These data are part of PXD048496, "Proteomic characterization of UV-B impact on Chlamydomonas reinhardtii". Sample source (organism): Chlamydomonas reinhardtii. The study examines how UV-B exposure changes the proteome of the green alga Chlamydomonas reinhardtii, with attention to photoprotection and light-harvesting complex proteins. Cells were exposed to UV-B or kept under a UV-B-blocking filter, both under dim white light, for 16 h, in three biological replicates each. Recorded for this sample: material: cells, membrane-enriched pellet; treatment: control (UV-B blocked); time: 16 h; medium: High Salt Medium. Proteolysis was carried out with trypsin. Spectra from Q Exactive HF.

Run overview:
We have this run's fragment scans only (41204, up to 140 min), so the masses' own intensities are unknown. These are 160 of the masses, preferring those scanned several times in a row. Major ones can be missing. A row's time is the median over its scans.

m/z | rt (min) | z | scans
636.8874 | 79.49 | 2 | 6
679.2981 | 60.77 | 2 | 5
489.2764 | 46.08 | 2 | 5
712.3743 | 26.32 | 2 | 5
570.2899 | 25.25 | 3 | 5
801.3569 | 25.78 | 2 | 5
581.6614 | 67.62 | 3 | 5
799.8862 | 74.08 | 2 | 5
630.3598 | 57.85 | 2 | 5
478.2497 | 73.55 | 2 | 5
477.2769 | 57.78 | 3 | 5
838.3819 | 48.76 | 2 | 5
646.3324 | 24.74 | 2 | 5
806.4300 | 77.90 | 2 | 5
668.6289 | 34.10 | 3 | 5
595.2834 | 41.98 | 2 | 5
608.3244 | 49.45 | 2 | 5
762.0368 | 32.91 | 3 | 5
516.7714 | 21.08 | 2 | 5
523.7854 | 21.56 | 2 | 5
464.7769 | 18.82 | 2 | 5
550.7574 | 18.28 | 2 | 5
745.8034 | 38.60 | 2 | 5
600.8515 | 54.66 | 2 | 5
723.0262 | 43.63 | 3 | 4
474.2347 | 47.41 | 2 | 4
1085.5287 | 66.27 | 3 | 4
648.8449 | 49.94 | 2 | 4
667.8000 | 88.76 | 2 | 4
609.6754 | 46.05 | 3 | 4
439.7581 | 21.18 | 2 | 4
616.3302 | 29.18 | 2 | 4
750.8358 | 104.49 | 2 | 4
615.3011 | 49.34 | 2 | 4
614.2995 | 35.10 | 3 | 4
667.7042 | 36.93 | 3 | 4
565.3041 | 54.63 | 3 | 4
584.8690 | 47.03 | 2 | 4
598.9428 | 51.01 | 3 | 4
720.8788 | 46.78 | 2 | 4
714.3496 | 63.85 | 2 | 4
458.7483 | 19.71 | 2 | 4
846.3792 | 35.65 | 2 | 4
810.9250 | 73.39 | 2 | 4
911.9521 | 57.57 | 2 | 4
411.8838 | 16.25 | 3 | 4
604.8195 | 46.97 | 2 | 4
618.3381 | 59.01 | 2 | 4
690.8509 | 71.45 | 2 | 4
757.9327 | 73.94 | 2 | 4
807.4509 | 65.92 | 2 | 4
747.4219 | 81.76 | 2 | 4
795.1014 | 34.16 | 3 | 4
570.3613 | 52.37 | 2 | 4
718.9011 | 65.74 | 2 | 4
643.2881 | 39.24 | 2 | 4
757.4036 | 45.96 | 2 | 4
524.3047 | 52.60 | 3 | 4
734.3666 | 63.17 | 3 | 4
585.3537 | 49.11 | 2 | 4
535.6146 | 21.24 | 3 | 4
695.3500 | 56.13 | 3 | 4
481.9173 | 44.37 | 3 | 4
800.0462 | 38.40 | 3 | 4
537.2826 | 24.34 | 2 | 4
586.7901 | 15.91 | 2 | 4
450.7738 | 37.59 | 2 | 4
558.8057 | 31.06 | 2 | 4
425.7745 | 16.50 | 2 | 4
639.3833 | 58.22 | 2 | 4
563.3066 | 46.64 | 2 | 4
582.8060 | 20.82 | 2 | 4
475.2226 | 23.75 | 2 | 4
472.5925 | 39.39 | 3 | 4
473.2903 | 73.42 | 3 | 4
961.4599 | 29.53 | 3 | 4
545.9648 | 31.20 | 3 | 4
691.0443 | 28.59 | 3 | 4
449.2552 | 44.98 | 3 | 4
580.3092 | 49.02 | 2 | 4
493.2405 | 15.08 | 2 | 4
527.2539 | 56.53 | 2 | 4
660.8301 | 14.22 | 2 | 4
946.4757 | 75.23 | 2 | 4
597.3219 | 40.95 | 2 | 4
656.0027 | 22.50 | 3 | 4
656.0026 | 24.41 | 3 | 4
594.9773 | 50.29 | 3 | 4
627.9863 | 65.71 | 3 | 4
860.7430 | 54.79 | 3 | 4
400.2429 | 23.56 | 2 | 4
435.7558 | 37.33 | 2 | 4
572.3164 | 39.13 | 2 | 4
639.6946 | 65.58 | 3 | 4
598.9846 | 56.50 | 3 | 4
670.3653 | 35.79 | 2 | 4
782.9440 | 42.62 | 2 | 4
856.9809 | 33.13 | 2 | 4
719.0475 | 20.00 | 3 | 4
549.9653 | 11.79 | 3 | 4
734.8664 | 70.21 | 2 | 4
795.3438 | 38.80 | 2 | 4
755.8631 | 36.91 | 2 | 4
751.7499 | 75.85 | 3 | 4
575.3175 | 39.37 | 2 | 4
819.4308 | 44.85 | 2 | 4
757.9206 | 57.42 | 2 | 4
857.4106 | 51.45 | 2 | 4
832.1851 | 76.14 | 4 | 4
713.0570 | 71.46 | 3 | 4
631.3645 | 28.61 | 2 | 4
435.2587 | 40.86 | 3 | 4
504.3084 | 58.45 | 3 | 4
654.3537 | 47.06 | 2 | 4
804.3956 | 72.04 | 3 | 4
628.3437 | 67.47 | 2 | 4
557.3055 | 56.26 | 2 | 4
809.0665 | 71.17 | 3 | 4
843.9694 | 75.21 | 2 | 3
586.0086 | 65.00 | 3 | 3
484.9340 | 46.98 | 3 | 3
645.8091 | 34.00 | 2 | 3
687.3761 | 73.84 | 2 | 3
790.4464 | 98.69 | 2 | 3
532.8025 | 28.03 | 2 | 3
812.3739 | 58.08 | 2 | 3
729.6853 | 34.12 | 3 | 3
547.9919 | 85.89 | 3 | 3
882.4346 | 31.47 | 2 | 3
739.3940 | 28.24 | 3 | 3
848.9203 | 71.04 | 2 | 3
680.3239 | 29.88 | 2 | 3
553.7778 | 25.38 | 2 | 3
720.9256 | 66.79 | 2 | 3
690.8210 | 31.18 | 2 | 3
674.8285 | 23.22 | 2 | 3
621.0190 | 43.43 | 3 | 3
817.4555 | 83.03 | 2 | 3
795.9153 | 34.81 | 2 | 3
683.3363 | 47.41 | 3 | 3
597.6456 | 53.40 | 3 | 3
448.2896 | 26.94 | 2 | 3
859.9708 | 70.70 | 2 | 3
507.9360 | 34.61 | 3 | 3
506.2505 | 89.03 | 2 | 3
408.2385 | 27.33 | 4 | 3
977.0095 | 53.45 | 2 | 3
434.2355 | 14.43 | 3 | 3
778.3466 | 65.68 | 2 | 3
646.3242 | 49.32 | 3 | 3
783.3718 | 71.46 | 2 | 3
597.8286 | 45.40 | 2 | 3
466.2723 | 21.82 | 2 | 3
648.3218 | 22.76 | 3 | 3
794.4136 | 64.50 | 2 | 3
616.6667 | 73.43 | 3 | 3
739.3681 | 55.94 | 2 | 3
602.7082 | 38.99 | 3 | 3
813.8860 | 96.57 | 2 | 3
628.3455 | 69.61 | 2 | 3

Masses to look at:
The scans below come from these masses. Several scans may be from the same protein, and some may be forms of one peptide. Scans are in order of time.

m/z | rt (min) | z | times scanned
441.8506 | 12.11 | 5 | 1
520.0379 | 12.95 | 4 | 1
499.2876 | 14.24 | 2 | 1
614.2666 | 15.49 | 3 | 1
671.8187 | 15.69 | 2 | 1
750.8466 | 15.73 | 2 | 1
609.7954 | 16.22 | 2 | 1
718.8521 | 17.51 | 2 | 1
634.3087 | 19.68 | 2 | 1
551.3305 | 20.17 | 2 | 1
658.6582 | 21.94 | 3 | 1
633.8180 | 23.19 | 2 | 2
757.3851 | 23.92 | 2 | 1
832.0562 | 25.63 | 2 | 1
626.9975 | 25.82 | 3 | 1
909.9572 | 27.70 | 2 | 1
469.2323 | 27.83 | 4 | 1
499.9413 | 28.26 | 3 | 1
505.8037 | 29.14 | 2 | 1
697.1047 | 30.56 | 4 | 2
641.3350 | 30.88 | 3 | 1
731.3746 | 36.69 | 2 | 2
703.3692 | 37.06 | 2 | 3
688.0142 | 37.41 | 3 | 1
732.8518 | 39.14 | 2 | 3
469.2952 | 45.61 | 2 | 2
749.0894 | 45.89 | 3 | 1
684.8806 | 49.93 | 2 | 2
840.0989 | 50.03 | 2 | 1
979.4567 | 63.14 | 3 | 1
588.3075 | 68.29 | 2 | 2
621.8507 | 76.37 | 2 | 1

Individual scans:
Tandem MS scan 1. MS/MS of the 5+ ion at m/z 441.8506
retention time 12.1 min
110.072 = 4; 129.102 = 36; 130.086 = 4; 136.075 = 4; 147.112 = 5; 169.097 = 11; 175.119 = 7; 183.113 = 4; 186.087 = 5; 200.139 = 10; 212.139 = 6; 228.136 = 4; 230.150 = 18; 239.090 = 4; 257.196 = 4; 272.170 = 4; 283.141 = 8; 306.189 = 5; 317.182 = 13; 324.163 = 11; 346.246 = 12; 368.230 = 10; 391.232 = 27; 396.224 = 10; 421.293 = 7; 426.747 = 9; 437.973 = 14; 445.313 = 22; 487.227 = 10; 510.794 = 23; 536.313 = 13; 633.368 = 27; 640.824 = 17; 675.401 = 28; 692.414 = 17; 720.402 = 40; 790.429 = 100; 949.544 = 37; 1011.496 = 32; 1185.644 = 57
Matched peaks: [(129.102, "y1-H2O"), (130.086, "y1-NH3"), (147.112, "y1"), (169.097, "int. PA"), (186.087, "int. AN"), (200.139, "int. AK"), (212.139, "b2-H2O"), (228.136, "int. NL"), (230.150, "b2"), (257.196, "y2-H2O"), (283.141, "int. PAN"), (317.182, "b3"), (346.246, "y3"), (368.230, "int. AKPA"), (391.232, "b8 2+"), (396.224, "b4-H2O"), (445.313, "y4"), (510.794, "b11 2+"), (675.401, "y6"), (692.414, "b7-H2O"), (790.429, "y7"), (949.544, "b10"), (1185.644, "y11")]
Rank 1: TKSPAKPAPAAPANLDTEVAKK (confidence 90%)
Protein: PB1 domain-containing protein (CHLRE_10g430501v5, A0A2K3D9U2)

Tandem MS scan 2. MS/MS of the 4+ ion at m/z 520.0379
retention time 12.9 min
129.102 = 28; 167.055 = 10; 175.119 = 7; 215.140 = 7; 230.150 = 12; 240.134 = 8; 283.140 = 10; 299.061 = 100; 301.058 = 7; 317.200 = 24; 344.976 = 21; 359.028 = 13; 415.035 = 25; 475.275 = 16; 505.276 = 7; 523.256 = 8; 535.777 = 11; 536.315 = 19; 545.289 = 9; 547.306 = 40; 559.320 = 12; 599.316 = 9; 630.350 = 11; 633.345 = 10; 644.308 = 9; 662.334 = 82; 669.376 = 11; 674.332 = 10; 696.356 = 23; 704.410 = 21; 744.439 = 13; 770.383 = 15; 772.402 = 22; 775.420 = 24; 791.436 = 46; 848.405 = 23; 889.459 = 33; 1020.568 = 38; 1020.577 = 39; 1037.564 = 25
Relative to scan 1, the neutral mass is about 128.09 Da lighter. Recurring here: scan 1's b2. Moved by the same mass: that scan's y6 to 547.306 (y5 here), y7 to 662.334 (y6 here).
Matched peaks: [(129.102, "y1-H2O"), (230.150, "b2"), (240.134, "int. APA"), (283.140, "int. PAN"), (475.275, "b10 2+"), (505.276, "int. PAPAAP"), (547.306, "y5"), (559.320, "b12 2+"), (662.334, "y6"), (775.420, "y7"), (889.459, "y8"), (1020.577, "b11")]
Rank 1: TKSPAKPAPAAPANLDTEVAK (confidence 90%)
Protein: PB1 domain-containing protein (CHLRE_10g430501v5, A0A2K3D9U2)

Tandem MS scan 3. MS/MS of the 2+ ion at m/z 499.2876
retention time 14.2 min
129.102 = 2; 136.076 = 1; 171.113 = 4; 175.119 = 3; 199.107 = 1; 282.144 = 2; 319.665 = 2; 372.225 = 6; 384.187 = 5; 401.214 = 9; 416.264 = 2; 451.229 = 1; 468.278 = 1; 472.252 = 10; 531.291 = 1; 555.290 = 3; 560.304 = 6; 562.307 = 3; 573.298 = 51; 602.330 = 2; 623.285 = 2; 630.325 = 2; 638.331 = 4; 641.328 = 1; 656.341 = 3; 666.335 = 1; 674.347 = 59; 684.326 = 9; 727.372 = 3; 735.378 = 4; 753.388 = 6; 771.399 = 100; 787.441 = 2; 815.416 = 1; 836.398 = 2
Matched peaks: [(171.113, "int. PT-CO"), (175.119, "y1"), (199.107, "int. PT"), (384.187, "y3-NH3"), (401.214, "y3"), (472.252, "y4"), (555.290, "y5-H2O"), (573.298, "y5"), (656.341, "y6-H2O"), (674.347, "y6"), (753.388, "y7-H2O"), (771.399, "y7")]
Rank 1: LLPTTAPER (confidence 99%)
Protein: PB1 domain-containing protein (CHLRE_10g430501v5, A0A2K3D9U2)

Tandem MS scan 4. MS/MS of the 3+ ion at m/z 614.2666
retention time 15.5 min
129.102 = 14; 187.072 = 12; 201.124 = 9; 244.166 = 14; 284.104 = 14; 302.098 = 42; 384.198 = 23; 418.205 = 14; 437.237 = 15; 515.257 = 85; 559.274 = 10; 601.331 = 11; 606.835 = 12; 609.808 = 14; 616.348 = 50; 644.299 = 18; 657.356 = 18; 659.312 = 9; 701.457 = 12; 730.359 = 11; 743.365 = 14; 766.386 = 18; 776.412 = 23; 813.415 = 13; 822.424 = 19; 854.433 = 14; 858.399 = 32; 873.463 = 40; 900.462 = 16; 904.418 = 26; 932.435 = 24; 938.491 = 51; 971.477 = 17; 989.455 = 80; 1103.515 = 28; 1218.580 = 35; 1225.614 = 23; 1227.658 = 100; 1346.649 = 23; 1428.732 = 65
Matched peaks: [(418.205, "y4"), (515.257, "y5"), (644.299, "y6"), (743.365, "y7"), (858.399, "y8")]
Rank 1: GDVEMYC(cam)KDVEPGEGR (confidence 90%)
Protein: Golgi apparatus protein 1 (CHLRE_01g005050v5, A8JFZ2)

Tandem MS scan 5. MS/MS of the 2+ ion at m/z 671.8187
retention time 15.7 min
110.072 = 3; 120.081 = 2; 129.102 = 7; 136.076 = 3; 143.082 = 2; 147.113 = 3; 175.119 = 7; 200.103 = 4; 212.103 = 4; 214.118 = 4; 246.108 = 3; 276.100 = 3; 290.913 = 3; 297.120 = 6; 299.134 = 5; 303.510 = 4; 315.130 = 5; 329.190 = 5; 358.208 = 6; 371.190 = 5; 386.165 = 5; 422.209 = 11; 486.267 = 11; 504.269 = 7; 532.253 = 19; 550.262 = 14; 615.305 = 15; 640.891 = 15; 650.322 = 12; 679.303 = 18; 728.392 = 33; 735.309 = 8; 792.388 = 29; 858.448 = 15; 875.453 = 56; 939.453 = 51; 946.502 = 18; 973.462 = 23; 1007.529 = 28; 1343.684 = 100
Matched peaks: [(120.081, "immonium F"), (129.102, "y1-H2O"), (147.113, "y1"), (246.108, "b3"), (315.130, "b4-H2O"), (358.208, "y3-CH4SO"), (371.190, "int. LEQ"), (386.165, "b5-H2O"), (422.209, "y3"), (486.267, "y4-CH4SO"), (532.253, "y4-H2O"), (550.262, "y4"), (615.305, "y5-CH4SO"), (679.303, "y5"), (728.392, "y6-CH4SO"), (792.388, "y6"), (875.453, "y7-CH4SO"), (939.453, "y7")]
Rank 1: SGTSAFLEQM(ox)QK (confidence 99%)
Protein: Heat shock protein 90B (HSP90B, A0A220IUF1)

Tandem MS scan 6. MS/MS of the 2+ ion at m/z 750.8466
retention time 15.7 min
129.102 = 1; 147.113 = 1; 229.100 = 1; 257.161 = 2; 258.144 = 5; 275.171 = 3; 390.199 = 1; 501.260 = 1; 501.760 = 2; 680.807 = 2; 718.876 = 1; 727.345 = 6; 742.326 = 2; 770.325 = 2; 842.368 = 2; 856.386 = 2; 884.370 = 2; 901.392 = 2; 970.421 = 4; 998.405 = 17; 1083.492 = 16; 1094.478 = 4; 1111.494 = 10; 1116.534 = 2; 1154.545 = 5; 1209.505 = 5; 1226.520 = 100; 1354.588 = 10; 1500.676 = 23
Matched peaks: [(129.102, "y1-H2O"), (147.113, "y1"), (229.100, "a2"), (257.161, "y2-H2O"), (258.144, "y2-NH3"), (275.171, "y2"), (390.199, "y3"), (501.260, "y8 2+"), (742.326, "p-NH3 2+"), (770.325, "b6"), (884.370, "b7"), (970.421, "a8"), (998.405, "b8"), (1083.492, "a9"), (1094.478, "b9-NH3"), (1111.494, "b9"), (1116.534, "y9"), (1209.505, "b10-NH3"), (1226.520, "b10"), (1354.588, "b11"), (1500.676, "p")]
Rank 1: C(pyrocam)LQDNRNNLDQK (confidence 70%)
Protein: Golgi apparatus protein 1 (CHLRE_01g005050v5, A8JFZ2), if the peptide is right

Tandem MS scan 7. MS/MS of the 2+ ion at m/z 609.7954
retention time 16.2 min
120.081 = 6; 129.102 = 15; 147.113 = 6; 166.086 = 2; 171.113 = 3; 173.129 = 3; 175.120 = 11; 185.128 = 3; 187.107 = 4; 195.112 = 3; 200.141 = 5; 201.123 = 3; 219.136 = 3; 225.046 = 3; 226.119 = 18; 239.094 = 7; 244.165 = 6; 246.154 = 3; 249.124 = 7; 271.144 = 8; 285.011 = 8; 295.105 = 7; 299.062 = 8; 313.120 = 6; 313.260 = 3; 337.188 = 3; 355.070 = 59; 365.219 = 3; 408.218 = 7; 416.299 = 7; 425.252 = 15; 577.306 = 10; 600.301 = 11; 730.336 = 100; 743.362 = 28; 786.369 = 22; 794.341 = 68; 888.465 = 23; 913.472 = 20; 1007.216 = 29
Matched peaks: [(120.081, "immonium F"), (166.086, "y1"), (200.141, "b2"), (249.124, "y2-CH4SO"), (313.120, "y2"), (425.252, "b4"), (794.341, "y7"), (888.465, "b9-H2O")]
Rank 1: KAPQPPEGTM(ox)F (confidence 90%)
Protein: Ubiquitin-conjugating enzyme E2 isoform (UBCX, Q8VZX3)

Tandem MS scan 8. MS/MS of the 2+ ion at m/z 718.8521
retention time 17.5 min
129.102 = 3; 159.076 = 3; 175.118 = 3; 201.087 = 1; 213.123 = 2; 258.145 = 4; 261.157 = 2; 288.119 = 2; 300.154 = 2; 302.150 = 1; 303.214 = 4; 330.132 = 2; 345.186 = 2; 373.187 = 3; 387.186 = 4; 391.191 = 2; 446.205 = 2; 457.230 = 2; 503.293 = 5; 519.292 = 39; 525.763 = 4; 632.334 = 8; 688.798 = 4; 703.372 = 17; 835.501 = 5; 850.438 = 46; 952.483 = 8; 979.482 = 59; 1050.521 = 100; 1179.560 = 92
Matched peaks: [(159.076, "b2"), (175.118, "y1"), (201.087, "int. EA"), (258.145, "b3"), (300.154, "int. AVE"), (303.214, "y2"), (387.186, "b4"), (503.293, "y4"), (525.763, "y9 2+"), (632.334, "y5"), (703.372, "y6"), (850.438, "y7"), (979.482, "y8"), (1050.521, "y9"), (1179.560, "y10")]
Rank 1: SAVEAEFAEAEKR (confidence 99%)
Protein: PB1 domain-containing protein (CHLRE_10g430501v5, A0A2K3D9U2)

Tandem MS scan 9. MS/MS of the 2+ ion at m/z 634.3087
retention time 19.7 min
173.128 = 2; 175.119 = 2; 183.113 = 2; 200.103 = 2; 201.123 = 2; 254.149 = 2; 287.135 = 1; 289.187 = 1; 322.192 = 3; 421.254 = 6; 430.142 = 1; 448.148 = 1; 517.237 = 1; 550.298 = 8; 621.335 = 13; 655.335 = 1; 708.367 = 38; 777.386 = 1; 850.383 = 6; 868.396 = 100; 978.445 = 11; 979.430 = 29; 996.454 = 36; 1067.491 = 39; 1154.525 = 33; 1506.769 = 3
Matched peaks: [(173.128, "a2"), (175.119, "y1"), (183.113, "b2-H2O"), (200.103, "int. AQ"), (201.123, "b2"), (254.149, "b3-H2O"), (287.135, "int. SAQ"), (421.254, "y3"), (448.148, "int. C(cam)SAE"), (550.298, "y4"), (621.335, "y5"), (708.367, "y6"), (850.383, "y7-H2O"), (868.396, "y7"), (978.445, "y8-H2O"), (979.430, "y8-NH3"), (996.454, "y8"), (1067.491, "y9"), (1154.525, "y10")]
Rank 1: LSAQC(cam)SAEVFR (confidence 99%)
Protein: Golgi apparatus protein 1 (CHLRE_01g005050v5, A8JFZ2)

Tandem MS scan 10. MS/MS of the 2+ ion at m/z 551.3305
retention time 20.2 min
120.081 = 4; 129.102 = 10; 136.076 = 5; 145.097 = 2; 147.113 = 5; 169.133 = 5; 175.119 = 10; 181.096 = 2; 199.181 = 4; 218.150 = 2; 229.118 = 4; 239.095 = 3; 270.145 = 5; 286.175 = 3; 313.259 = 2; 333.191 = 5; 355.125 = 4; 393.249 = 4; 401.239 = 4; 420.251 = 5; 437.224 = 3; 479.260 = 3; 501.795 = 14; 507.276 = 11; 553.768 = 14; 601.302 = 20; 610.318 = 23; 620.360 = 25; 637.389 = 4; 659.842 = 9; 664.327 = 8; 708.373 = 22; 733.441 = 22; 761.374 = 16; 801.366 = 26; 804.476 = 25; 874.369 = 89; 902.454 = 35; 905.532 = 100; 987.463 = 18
Matched peaks: [(129.102, "y1-H2O"), (147.113, "y1"), (169.133, "a2"), (218.150, "y2"), (270.145, "int. PTA"), (286.175, "int. TAI"), (420.251, "y4"), (501.795, "y10 2+"), (507.276, "y5"), (620.360, "y6"), (733.441, "y7"), (804.476, "y8"), (905.532, "y9")]
Rank 1: VPTAILSTTAK (confidence 99%)
Protein: 26S proteasome non-ATPase regulatory subunit 1 homolog (CHLRE_17g727950v5, A0A2K3CQS9)

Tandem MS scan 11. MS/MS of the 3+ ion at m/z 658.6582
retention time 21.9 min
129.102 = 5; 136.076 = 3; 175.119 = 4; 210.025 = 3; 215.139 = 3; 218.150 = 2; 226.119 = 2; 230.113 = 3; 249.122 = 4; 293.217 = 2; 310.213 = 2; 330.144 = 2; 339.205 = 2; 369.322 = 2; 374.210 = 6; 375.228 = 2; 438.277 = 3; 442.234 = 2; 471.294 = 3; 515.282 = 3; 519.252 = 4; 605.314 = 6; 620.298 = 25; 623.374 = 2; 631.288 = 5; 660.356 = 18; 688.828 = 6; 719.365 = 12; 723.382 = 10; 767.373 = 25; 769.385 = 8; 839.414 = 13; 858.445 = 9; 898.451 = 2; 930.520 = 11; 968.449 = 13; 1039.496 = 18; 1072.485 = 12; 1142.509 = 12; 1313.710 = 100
Matched peaks: [(136.076, "immonium Y"), (175.119, "y1"), (519.252, "y5"), (620.298, "y6"), (719.365, "y7"), (1142.509, "b10")]
Rank 1: SVVYHPDESQLVTAGTDR (confidence 90%)
Protein: Cilia- and flagella-associated protein 52 (CFAP52, A8ILK1)

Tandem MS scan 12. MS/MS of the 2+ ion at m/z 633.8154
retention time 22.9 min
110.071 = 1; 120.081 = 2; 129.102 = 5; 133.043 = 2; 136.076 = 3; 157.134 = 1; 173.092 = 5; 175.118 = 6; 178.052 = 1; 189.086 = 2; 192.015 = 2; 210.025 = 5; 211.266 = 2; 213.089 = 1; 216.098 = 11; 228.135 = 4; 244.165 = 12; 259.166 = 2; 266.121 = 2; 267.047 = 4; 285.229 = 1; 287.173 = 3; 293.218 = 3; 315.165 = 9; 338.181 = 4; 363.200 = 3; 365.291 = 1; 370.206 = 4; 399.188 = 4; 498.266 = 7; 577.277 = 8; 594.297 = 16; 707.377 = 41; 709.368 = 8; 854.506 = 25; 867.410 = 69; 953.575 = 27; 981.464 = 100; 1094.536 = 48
Matched peaks: [(133.043, "immonium C(cam)"), (136.076, "immonium Y"), (173.092, "b2"), (175.118, "y1"), (228.135, "int. LN"), (338.181, "y2"), (370.206, "int. LQQ"), (594.297, "y4"), (707.377, "y5"), (867.410, "y6"), (1094.536, "y8")]
Rank 1: TALNC(cam)LQQYR (confidence 99%)
Protein: Golgi apparatus protein 1 (CHLRE_01g005050v5, A8JFZ2)
Looks chimeric with: SGAVVLQQGALPK, charge 2, m/z 634.37; its peaks: b3 216.098, y2 244.165, b4 315.165, y8 854.506, y9 953.575

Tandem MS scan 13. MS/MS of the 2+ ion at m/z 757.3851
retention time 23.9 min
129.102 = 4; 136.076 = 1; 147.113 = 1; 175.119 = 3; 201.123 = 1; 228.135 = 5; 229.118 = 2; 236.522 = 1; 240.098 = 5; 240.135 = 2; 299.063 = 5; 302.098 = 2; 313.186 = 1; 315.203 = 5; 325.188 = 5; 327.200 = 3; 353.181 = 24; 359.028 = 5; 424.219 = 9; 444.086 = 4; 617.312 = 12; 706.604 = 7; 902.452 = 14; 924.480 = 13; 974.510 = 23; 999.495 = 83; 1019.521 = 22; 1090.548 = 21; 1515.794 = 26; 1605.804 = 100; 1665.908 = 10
Matched peaks: [(129.102, "y1-H2O"), (147.113, "y1"), (201.123, "y2-NH3"), (240.098, "b2"), (302.098, "int. DAD"), (313.186, "int. QLA"), (315.203, "y3"), (325.188, "a3"), (353.181, "b3"), (424.219, "b4"), (1019.521, "y10"), (1090.548, "y11")]
Rank 1: (pyro)-QQLAADADFAGKPAK (confidence 90%)
Protein: Elongation factor Ts, mitochondrial (EFTS, A0A2K3DA57)

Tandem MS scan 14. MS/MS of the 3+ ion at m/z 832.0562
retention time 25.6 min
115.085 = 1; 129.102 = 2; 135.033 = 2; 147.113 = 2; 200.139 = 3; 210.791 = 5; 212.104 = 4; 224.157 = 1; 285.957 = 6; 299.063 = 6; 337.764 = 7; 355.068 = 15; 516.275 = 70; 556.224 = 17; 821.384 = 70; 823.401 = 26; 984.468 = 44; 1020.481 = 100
Matched peaks: [(129.102, "y1-H2O"), (147.113, "y1"), (200.139, "y2-H2O"), (212.104, "int. PGG"), (516.275, "y6"), (821.384, "y9"), (1020.481, "y12")]
Rank 1: SLGTAGAAAEEAGTSGAAGAASSMPGGSAK selected as M+1 (confidence 60%)
Protein: Small-subunit processome Utp12 domain-containing protein (CHLRE_12g538500v5, A0A2K3D5C1), if the peptide is right

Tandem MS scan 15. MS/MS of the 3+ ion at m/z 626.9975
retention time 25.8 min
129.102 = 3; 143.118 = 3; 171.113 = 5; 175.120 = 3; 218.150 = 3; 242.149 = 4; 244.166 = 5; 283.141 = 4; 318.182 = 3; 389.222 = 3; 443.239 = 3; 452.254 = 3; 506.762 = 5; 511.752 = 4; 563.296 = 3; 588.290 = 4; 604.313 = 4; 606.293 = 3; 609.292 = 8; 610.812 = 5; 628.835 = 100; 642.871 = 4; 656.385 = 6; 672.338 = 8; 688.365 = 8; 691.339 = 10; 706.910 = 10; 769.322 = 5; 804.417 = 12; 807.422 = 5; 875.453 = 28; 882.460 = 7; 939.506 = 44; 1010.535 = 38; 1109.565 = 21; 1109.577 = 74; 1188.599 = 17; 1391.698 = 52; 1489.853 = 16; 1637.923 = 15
Matched peaks: [(143.118, "a2"), (171.113, "b2"), (175.120, "y1"), (242.149, "b3"), (283.141, "int. PGQ"), (318.182, "int. VAF"), (389.222, "b4"), (506.762, "y10 2+"), (588.290, "int. PGQPHA"), (604.313, "y6"), (610.812, "y12-NH3 2+"), (691.339, "y7"), (804.417, "y8"), (875.453, "y9"), (1109.565, "y11"), (1391.698, "y14")]
Rank 1: AVAFVPGQPHAISAATGER (confidence 99%)
Protein: Small-subunit processome Utp12 domain-containing protein (CHLRE_12g538500v5, A0A2K3D5C1)

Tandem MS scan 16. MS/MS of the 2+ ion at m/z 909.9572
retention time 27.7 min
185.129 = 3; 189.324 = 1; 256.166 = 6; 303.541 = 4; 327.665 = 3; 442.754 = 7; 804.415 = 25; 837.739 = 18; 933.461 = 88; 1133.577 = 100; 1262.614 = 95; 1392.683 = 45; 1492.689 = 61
Matched peaks: [(185.129, "b2"), (256.166, "b3"), (804.415, "y8"), (933.461, "y9"), (1133.577, "y11"), (1262.614, "y12"), (1492.689, "y14")]
Rank 1: LAAATEETVEESAVATAR (confidence 90%)
Protein: Heat shock protein 90B (HSP90B, A0A220IUF1)

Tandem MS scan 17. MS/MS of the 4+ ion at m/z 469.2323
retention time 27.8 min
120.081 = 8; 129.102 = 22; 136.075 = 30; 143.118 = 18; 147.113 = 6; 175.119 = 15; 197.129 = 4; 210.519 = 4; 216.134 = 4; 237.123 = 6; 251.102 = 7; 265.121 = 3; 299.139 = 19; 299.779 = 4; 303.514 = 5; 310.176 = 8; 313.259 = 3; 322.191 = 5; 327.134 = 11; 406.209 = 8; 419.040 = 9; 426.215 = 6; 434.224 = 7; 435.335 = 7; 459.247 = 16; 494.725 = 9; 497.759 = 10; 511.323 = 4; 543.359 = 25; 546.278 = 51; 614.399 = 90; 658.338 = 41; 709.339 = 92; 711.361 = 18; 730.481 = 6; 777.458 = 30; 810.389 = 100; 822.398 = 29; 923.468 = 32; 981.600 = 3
Matched peaks: [(120.081, "immonium F"), (136.075, "immonium Y"), (143.118, "a2"), (175.119, "y1"), (216.134, "int. SK"), (237.123, "y5 3+"), (251.102, "int. YS"), (322.191, "y2"), (459.247, "y3"), (497.759, "y8 2+"), (546.278, "y4"), (709.339, "y5"), (810.389, "y6"), (923.468, "y7")]
Rank 1: AVSKDYTDALTYSHFR (confidence 99%)
Protein: Heat shock protein 90B (HSP90B, A0A220IUF1)

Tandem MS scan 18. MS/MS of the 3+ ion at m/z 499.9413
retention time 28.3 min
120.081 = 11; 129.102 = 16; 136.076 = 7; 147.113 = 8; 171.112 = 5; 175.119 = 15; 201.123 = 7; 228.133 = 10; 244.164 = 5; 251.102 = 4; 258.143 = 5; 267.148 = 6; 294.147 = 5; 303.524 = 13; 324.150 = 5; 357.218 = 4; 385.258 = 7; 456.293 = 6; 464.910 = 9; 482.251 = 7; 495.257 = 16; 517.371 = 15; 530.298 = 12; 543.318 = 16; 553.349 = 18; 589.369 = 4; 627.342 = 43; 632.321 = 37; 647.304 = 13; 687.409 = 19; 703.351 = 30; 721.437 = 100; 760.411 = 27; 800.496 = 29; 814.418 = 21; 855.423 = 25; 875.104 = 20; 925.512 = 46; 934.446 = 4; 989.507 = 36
Matched peaks: [(129.102, "y1-H2O"), (147.113, "y1"), (171.112, "b2"), (228.133, "b3"), (294.147, "y2"), (495.257, "y8 2+"), (925.512, "y8-CH4SO"), (989.507, "y8")]
Rank 1: IGGLPAPDVIRDM(ox)K (confidence 80%)
Protein: malate dehydrogenase (NADP(+)) (NADP-mdh, Q9FNS5), if the peptide is right

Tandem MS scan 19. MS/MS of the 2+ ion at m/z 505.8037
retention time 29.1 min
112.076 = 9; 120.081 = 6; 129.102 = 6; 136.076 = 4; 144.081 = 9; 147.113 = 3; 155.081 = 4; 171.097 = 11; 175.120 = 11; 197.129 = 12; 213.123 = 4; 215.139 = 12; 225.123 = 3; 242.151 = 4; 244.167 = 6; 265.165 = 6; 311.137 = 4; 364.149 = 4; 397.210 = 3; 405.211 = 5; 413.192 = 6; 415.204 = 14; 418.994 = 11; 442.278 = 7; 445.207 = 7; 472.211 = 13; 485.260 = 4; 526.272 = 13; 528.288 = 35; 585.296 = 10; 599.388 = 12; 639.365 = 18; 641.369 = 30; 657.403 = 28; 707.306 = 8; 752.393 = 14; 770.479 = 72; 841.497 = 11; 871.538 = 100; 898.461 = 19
Matched peaks: [(112.076, "a1"), (175.120, "y1"), (197.129, "int. TI-H2O"), (213.123, "a2"), (215.139, "int. TI"), (242.151, "int. IQ"), (657.403, "y5"), (770.479, "y6"), (871.538, "y7")]
Rank 1: (ac)-PTIQQLIR (confidence 90%)
Protein: Small ribosomal subunit protein uS12c (rps12, P14149)

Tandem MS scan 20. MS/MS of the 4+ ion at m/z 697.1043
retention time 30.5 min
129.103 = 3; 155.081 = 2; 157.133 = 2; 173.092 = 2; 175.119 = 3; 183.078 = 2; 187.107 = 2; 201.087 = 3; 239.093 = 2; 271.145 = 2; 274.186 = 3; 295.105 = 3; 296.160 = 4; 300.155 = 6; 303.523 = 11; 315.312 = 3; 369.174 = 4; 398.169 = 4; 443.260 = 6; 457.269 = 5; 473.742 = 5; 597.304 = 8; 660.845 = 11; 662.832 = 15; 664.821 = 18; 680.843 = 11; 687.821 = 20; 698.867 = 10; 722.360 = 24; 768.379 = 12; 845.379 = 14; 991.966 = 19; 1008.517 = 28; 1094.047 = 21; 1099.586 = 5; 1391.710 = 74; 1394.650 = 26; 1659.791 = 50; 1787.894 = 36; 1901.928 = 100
Matched peaks: [(173.092, "a2"), (175.119, "y1"), (183.078, "b2-H2O"), (201.087, "b2"), (296.160, "b3-H2O"), (300.155, "int. LAD"), (473.742, "y7 2+"), (662.832, "b13-H2O 2+"), (722.360, "y12 2+"), (1094.047, "y19 2+"), (1659.791, "y14"), (1787.894, "y15"), (1901.928, "y16")]
Rank 1: EALADVTAINKTDLASPETQEQERR (confidence 90%)
Protein: PB1 domain-containing protein (CHLRE_10g430501v5, A0A2K3D9U2)

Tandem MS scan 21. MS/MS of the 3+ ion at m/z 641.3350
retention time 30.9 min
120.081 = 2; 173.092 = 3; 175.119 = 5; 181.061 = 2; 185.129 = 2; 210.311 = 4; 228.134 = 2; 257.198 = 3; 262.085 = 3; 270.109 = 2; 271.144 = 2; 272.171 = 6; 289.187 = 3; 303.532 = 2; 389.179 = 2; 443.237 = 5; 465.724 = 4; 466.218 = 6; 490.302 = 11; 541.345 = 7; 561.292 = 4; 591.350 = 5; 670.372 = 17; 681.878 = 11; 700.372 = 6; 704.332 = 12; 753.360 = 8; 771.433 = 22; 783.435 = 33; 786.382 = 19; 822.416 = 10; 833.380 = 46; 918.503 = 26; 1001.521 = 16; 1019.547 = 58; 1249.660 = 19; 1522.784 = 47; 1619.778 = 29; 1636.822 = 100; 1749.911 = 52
Against scan 12, the neutral mass is about 655.37 Da heavier. Shared peaks include scan 12's b2 and y1. Shifted by that mass: scan 12's y4 to 1249.660 (y9 here), y6 to 1522.784 (y11 here), y8 to 1749.911 (y13 here).
Matched peaks: [(173.092, "b2"), (175.119, "y1"), (185.129, "int. AL"), (228.134, "int. LN"), (681.878, "y10 2+"), (1249.660, "y9"), (1522.784, "y11"), (1619.778, "b13"), (1636.822, "y12"), (1749.911, "y13")]
Rank 1: TALNC(cam)LQQYREELKR (confidence 99%)
Protein: Golgi apparatus protein 1 (CHLRE_01g005050v5, A8JFZ2)

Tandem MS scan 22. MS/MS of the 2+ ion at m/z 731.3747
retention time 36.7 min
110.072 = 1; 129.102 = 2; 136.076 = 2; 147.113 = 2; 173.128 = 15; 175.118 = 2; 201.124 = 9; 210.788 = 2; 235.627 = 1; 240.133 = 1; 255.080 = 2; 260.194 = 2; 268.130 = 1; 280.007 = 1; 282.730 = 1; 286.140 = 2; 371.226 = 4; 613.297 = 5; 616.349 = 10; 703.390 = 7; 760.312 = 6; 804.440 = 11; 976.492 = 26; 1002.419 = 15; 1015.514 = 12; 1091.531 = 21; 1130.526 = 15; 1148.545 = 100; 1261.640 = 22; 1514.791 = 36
Matched peaks: [(129.102, "y1-H2O"), (147.113, "y1"), (173.128, "a2"), (201.124, "b2"), (260.194, "y2"), (286.140, "int. LGD"), (371.226, "b4"), (703.390, "y6"), (804.440, "y7"), (976.492, "y9"), (1091.531, "y10"), (1130.526, "y11-H2O"), (1148.545, "y11"), (1261.640, "y12")]
Rank 1: SILGDGDTSNLEIK (confidence 99%)
Protein: Heat shock protein 90B (HSP90B, A0A220IUF1)

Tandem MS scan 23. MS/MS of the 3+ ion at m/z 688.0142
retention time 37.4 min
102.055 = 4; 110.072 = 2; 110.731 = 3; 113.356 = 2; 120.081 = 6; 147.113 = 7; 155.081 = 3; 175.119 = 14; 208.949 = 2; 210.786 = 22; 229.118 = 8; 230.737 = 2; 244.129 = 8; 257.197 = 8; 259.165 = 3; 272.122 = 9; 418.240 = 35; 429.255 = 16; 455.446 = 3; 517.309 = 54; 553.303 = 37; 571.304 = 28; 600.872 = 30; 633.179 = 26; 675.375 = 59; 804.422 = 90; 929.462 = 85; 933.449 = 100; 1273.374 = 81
Matched peaks: [(102.055, "immonium E"), (175.119, "y1"), (229.118, "int. VE"), (244.129, "b2"), (418.240, "y4"), (517.309, "y5"), (553.303, "b6-NH3"), (675.375, "y7"), (804.422, "y8"), (929.462, "b9")]
Rank 1: DKLAAATEETVEESAVATAR (confidence 90%)
Protein: Heat shock protein 90B (HSP90B, A0A220IUF1)

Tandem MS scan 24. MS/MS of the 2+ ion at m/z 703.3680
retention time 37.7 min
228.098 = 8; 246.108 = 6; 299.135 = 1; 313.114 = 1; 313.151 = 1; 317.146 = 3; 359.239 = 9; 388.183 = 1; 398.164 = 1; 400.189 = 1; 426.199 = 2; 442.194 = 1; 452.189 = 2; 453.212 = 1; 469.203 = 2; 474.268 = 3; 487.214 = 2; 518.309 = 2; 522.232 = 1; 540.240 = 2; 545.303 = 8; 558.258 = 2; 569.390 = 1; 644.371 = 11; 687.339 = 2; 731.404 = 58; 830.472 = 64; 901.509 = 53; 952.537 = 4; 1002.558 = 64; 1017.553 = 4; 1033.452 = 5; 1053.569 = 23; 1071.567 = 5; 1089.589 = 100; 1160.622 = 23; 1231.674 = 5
Matched peaks: [(228.098, "b3-H2O"), (246.108, "b3"), (299.135, "b4-H2O"), (317.146, "b4"), (359.239, "y3"), (474.268, "y4"), (487.214, "b6-H2O"), (545.303, "y5"), (644.371, "y6"), (731.404, "y7"), (830.472, "y8"), (901.509, "y9"), (1002.558, "y10"), (1089.589, "y11"), (1160.622, "y12")]
Rank 1: SSAASTAVSVADAIR (confidence 99%)
Protein: malate dehydrogenase (NADP(+)) (NADP-mdh, Q9FNS5)

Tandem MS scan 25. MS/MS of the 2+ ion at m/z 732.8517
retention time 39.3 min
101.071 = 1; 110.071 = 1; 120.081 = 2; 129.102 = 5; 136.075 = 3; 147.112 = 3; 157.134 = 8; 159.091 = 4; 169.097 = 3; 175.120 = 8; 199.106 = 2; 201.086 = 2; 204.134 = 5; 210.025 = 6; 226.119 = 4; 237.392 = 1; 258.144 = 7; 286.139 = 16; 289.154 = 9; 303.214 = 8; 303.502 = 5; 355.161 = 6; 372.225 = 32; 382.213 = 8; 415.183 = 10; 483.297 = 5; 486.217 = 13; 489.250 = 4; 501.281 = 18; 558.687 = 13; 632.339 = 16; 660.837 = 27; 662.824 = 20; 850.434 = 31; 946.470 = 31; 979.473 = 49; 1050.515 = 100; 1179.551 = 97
Compared with scan 8, this peptide measures about 28.00 Da heavier. Shared peaks include scan 8's y1, y2, y5, y7, y8, y9 and y10. Shifted by that mass: scan 8's b3 to 286.139, b4 to 415.183.
Matched peaks: [(120.081, "immonium F"), (175.120, "y1"), (201.086, "int. EA"), (258.144, "a3"), (286.139, "b3"), (303.214, "y2"), (415.183, "b4"), (486.217, "b5"), (632.339, "y5"), (850.434, "y7"), (979.473, "y8"), (1050.515, "y9"), (1179.551, "y10")]
Rank 1: (fo)-SAVEAEFAEAEKR (confidence 90%)
Protein: PB1 domain-containing protein (CHLRE_10g430501v5, A0A2K3D9U2)

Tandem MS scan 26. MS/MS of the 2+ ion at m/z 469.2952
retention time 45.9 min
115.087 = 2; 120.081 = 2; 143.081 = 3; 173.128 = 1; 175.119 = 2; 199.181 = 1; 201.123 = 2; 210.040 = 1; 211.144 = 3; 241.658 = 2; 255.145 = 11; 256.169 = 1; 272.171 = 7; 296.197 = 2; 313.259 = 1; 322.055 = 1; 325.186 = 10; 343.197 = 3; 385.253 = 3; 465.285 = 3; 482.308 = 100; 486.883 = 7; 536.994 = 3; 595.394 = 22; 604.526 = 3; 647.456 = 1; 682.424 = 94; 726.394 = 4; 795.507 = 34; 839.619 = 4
Matched peaks: [(115.087, "a2"), (143.081, "b2"), (173.128, "int. LS-CO"), (175.119, "y1"), (201.123, "int. LS"), (211.144, "int. LP"), (241.658, "y4 2+"), (255.145, "y2-NH3"), (256.169, "b3"), (272.171, "y2"), (325.186, "b4-H2O"), (343.197, "b4"), (385.253, "y3"), (465.285, "y4-NH3"), (482.308, "y4"), (595.394, "y5"), (682.424, "y6"), (795.507, "y7")]
Rank 1: AALSLPLPR (confidence 99%)
Protein: Mitochondrial carrier protein (CHLRE_02g094250v5, A0A2K3E1H9)

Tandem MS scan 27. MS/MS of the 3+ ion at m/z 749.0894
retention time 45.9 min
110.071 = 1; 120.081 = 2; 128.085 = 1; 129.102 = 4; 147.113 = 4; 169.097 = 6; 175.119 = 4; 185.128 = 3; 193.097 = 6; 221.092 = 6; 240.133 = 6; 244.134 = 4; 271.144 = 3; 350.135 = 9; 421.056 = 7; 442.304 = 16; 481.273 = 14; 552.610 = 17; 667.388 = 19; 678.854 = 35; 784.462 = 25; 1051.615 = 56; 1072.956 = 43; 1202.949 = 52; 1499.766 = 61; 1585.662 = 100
Matched peaks: [(129.102, "y1-H2O"), (147.113, "y1"), (185.128, "b2"), (240.133, "int. APA"), (442.304, "y4"), (481.273, "b6-H2O"), (784.462, "y8"), (1051.615, "y11")]
Rank 1: ALATAAAAATAPAAAPAVAAAEPVVK (confidence 60%)
Protein: Uncharacterized protein (CHLRE_11g469150v5, A8JC54), if the peptide is right

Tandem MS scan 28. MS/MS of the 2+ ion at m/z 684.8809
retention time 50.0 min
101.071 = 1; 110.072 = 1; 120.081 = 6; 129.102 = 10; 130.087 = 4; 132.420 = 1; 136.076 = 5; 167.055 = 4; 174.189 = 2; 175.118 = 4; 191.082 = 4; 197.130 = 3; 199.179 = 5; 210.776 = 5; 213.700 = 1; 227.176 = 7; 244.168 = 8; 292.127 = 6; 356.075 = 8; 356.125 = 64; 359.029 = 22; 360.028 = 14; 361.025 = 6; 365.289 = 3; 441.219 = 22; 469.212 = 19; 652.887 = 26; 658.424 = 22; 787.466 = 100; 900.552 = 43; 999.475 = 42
Matched peaks: [(101.071, "immonium Q"), (129.102, "y1-H2O"), (130.087, "y1-NH3"), (191.082, "b2-H2O"), (199.179, "int. LL-CO"), (227.176, "int. LL"), (292.127, "b3-CH4SO"), (356.125, "b3"), (441.219, "a4"), (469.212, "b4"), (658.424, "y6"), (787.466, "y7"), (900.552, "y8")]
Rank 1: (pyro)-QPM(ox)LLEAVNKVK (confidence 90%)
Protein: Peroxisomal biogenesis factor 11 (CHLRE_06g263300v5, A0A2K3DMT5)

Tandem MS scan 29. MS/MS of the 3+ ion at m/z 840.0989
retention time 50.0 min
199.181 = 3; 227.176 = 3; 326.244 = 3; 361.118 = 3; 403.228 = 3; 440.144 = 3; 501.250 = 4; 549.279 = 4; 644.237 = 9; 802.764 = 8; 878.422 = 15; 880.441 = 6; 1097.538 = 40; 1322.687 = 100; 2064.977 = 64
Matched peaks: [(199.181, "a2"), (227.176, "b2"), (326.244, "b3"), (361.118, "int. C(cam)AE"), (549.279, "y9 2+"), (644.237, "int. PC(cam)AEAD"), (1097.538, "b10"), (1322.687, "y11"), (2064.977, "y18")]
Rank 1: LIVQPC(cam)AEADVPKPPVEEELER (confidence 90%)
Protein: PB1 domain-containing protein (CHLRE_10g430501v5, A0A2K3D9U2)

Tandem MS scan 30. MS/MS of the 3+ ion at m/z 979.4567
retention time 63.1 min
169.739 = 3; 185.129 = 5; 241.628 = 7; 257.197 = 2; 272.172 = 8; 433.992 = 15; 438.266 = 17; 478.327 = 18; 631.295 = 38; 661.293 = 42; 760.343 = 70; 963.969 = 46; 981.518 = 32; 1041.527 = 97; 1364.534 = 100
Matched peaks: [(185.129, "b2"), (272.172, "y2"), (631.295, "y5"), (760.343, "y6"), (1364.534, "y11")]
Rank 1: LALWDYKPGAALTTAC(cam)DDDVEAQC(cam)PR (confidence 60%)
Protein: Golgi apparatus protein 1 (CHLRE_01g005050v5, A8JFZ2), if the peptide is right

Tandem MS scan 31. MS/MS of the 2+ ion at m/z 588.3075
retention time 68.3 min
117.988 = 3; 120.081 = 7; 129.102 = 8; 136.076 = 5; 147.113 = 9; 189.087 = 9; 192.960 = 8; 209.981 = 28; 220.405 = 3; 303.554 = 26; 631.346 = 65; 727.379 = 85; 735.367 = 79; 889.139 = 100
Matched peaks: [(120.081, "immonium F"), (129.102, "y1-H2O"), (147.113, "y1"), (189.087, "b2"), (727.379, "y6"), (735.367, "b7")]
Rank 1: TSLFANTFFK (confidence 90%)
Protein: Cilia- and flagella-associated protein 52 (CFAP52, A8ILK1)

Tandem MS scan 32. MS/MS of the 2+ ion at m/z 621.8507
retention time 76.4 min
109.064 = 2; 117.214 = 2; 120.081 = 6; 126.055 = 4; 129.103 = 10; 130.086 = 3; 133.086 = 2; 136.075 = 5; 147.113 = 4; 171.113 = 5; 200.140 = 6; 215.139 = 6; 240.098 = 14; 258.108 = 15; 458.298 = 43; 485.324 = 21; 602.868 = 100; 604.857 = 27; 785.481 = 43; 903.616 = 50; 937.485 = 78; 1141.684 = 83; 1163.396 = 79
Matched peaks: [(129.103, "y1-H2O"), (130.086, "y1-NH3"), (147.113, "y1"), (240.098, "b2-H2O"), (258.108, "b2"), (458.298, "y4"), (785.481, "y7")]
Rank 1: (ac)-TNLSDVLPTLK (confidence 90%)
Protein: WH1 domain-containing protein (CHLRE_07g339250v5, A0A2K3DKF3)

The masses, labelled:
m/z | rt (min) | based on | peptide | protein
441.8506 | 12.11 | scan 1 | TKSPAKPAPAAPANLDTEVAKK | PB1 domain-containing protein (A0A2K3D9U2)
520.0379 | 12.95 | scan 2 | TKSPAKPAPAAPANLDTEVAK | PB1 domain-containing protein (A0A2K3D9U2)
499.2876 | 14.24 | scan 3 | LLPTTAPER | PB1 domain-containing protein (A0A2K3D9U2)
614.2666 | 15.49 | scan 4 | GDVEMYC(cam)KDVEPGEGR | Golgi apparatus protein 1 (A8JFZ2)
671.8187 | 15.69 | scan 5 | SGTSAFLEQM(ox)QK | HSP90B
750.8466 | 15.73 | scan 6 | C(pyrocam)LQDNRNNLDQK (uncertain) | Golgi apparatus protein 1 (A8JFZ2), if the peptide is right
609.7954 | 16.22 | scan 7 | KAPQPPEGTM(ox)F | UBCX
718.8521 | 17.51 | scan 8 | SAVEAEFAEAEKR | PB1 domain-containing protein (A0A2K3D9U2)
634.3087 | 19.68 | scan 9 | LSAQC(cam)SAEVFR | Golgi apparatus protein 1 (A8JFZ2)
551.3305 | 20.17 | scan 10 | VPTAILSTTAK | 26S proteasome non-ATPase regulatory subunit 1 homolog (A0A2K3CQS9)
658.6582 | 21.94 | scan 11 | SVVYHPDESQLVTAGTDR | CFAP52
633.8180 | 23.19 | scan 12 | TALNC(cam)LQQYR | Golgi apparatus protein 1 (A8JFZ2)
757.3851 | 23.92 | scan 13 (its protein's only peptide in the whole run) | (pyro)-QQLAADADFAGKPAK | EFTS (rests on one peptide)
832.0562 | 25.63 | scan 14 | SLGTAGAAAEEAGTSGAAGAASSMPGGSAK selected as M+1 (uncertain) | Small-subunit processome Utp12 domain-containing protein (A0A2K3D5C1), if the peptide is right
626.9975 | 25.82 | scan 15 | AVAFVPGQPHAISAATGER | Small-subunit processome Utp12 domain-containing protein (A0A2K3D5C1)
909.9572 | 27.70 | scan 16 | LAAATEETVEESAVATAR | HSP90B
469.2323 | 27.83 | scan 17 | AVSKDYTDALTYSHFR | HSP90B
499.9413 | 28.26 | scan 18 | IGGLPAPDVIRDM(ox)K (uncertain) | NADP-mdh, if the peptide is right
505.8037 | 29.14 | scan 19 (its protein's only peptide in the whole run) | (ac)-PTIQQLIR | rps12 (rests on one peptide)
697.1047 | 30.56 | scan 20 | EALADVTAINKTDLASPETQEQERR | PB1 domain-containing protein (A0A2K3D9U2)
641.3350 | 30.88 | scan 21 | TALNC(cam)LQQYREELKR | Golgi apparatus protein 1 (A8JFZ2)
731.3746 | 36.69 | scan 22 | SILGDGDTSNLEIK | HSP90B
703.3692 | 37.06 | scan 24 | SSAASTAVSVADAIR | NADP-mdh
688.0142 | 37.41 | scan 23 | DKLAAATEETVEESAVATAR | HSP90B
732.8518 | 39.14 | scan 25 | (fo)-SAVEAEFAEAEKR | PB1 domain-containing protein (A0A2K3D9U2)
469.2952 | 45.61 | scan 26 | AALSLPLPR | Mitochondrial carrier protein (A0A2K3E1H9)
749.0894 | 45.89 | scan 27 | ALATAAAAATAPAAAPAVAAAEPVVK (uncertain) | Uncharacterized protein (A8JC54), if the peptide is right
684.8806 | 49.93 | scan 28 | (pyro)-QPM(ox)LLEAVNKVK | Peroxisomal biogenesis factor 11 (A0A2K3DMT5)
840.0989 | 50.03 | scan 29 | LIVQPC(cam)AEADVPKPPVEEELER | PB1 domain-containing protein (A0A2K3D9U2)
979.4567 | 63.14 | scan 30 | LALWDYKPGAALTTAC(cam)DDDVEAQC(cam)PR (uncertain) | Golgi apparatus protein 1 (A8JFZ2), if the peptide is right
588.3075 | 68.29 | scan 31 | TSLFANTFFK | CFAP52
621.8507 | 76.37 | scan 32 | (ac)-TNLSDVLPTLK | WH1 domain-containing protein (A0A2K3DKF3)

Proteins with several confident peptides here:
- Scans 1, 2, 3, 8, 20, 25 and 29: 6 peptides of PB1 domain-containing protein (CHLRE_10g430501v5, A0A2K3D9U2). These scans cover residues 6-27, 57-65, 118-142, 288-309 and 435-447 of its 690 residues.
- Scans 4, 9, 12 and 21: 4 peptides of Golgi apparatus protein 1 (CHLRE_01g005050v5, A8JFZ2). These scans cover residues 159-169, 328-342 and 555-570 of its 870 residues. Scans 6 and 30 may belong here too.
- Scans 5, 16, 17, 22 and 23: 5 peptides of Heat shock protein 90B (HSP90B, A0A220IUF1). These scans cover residues 120-133, 167-178, 364-379 and 721-740 of its 819 residues.
- Scans 11 and 31: 2 peptides of Cilia- and flagella-associated protein 52 (CFAP52, A8ILK1). These scans cover residues 487-514 of its 615 residues.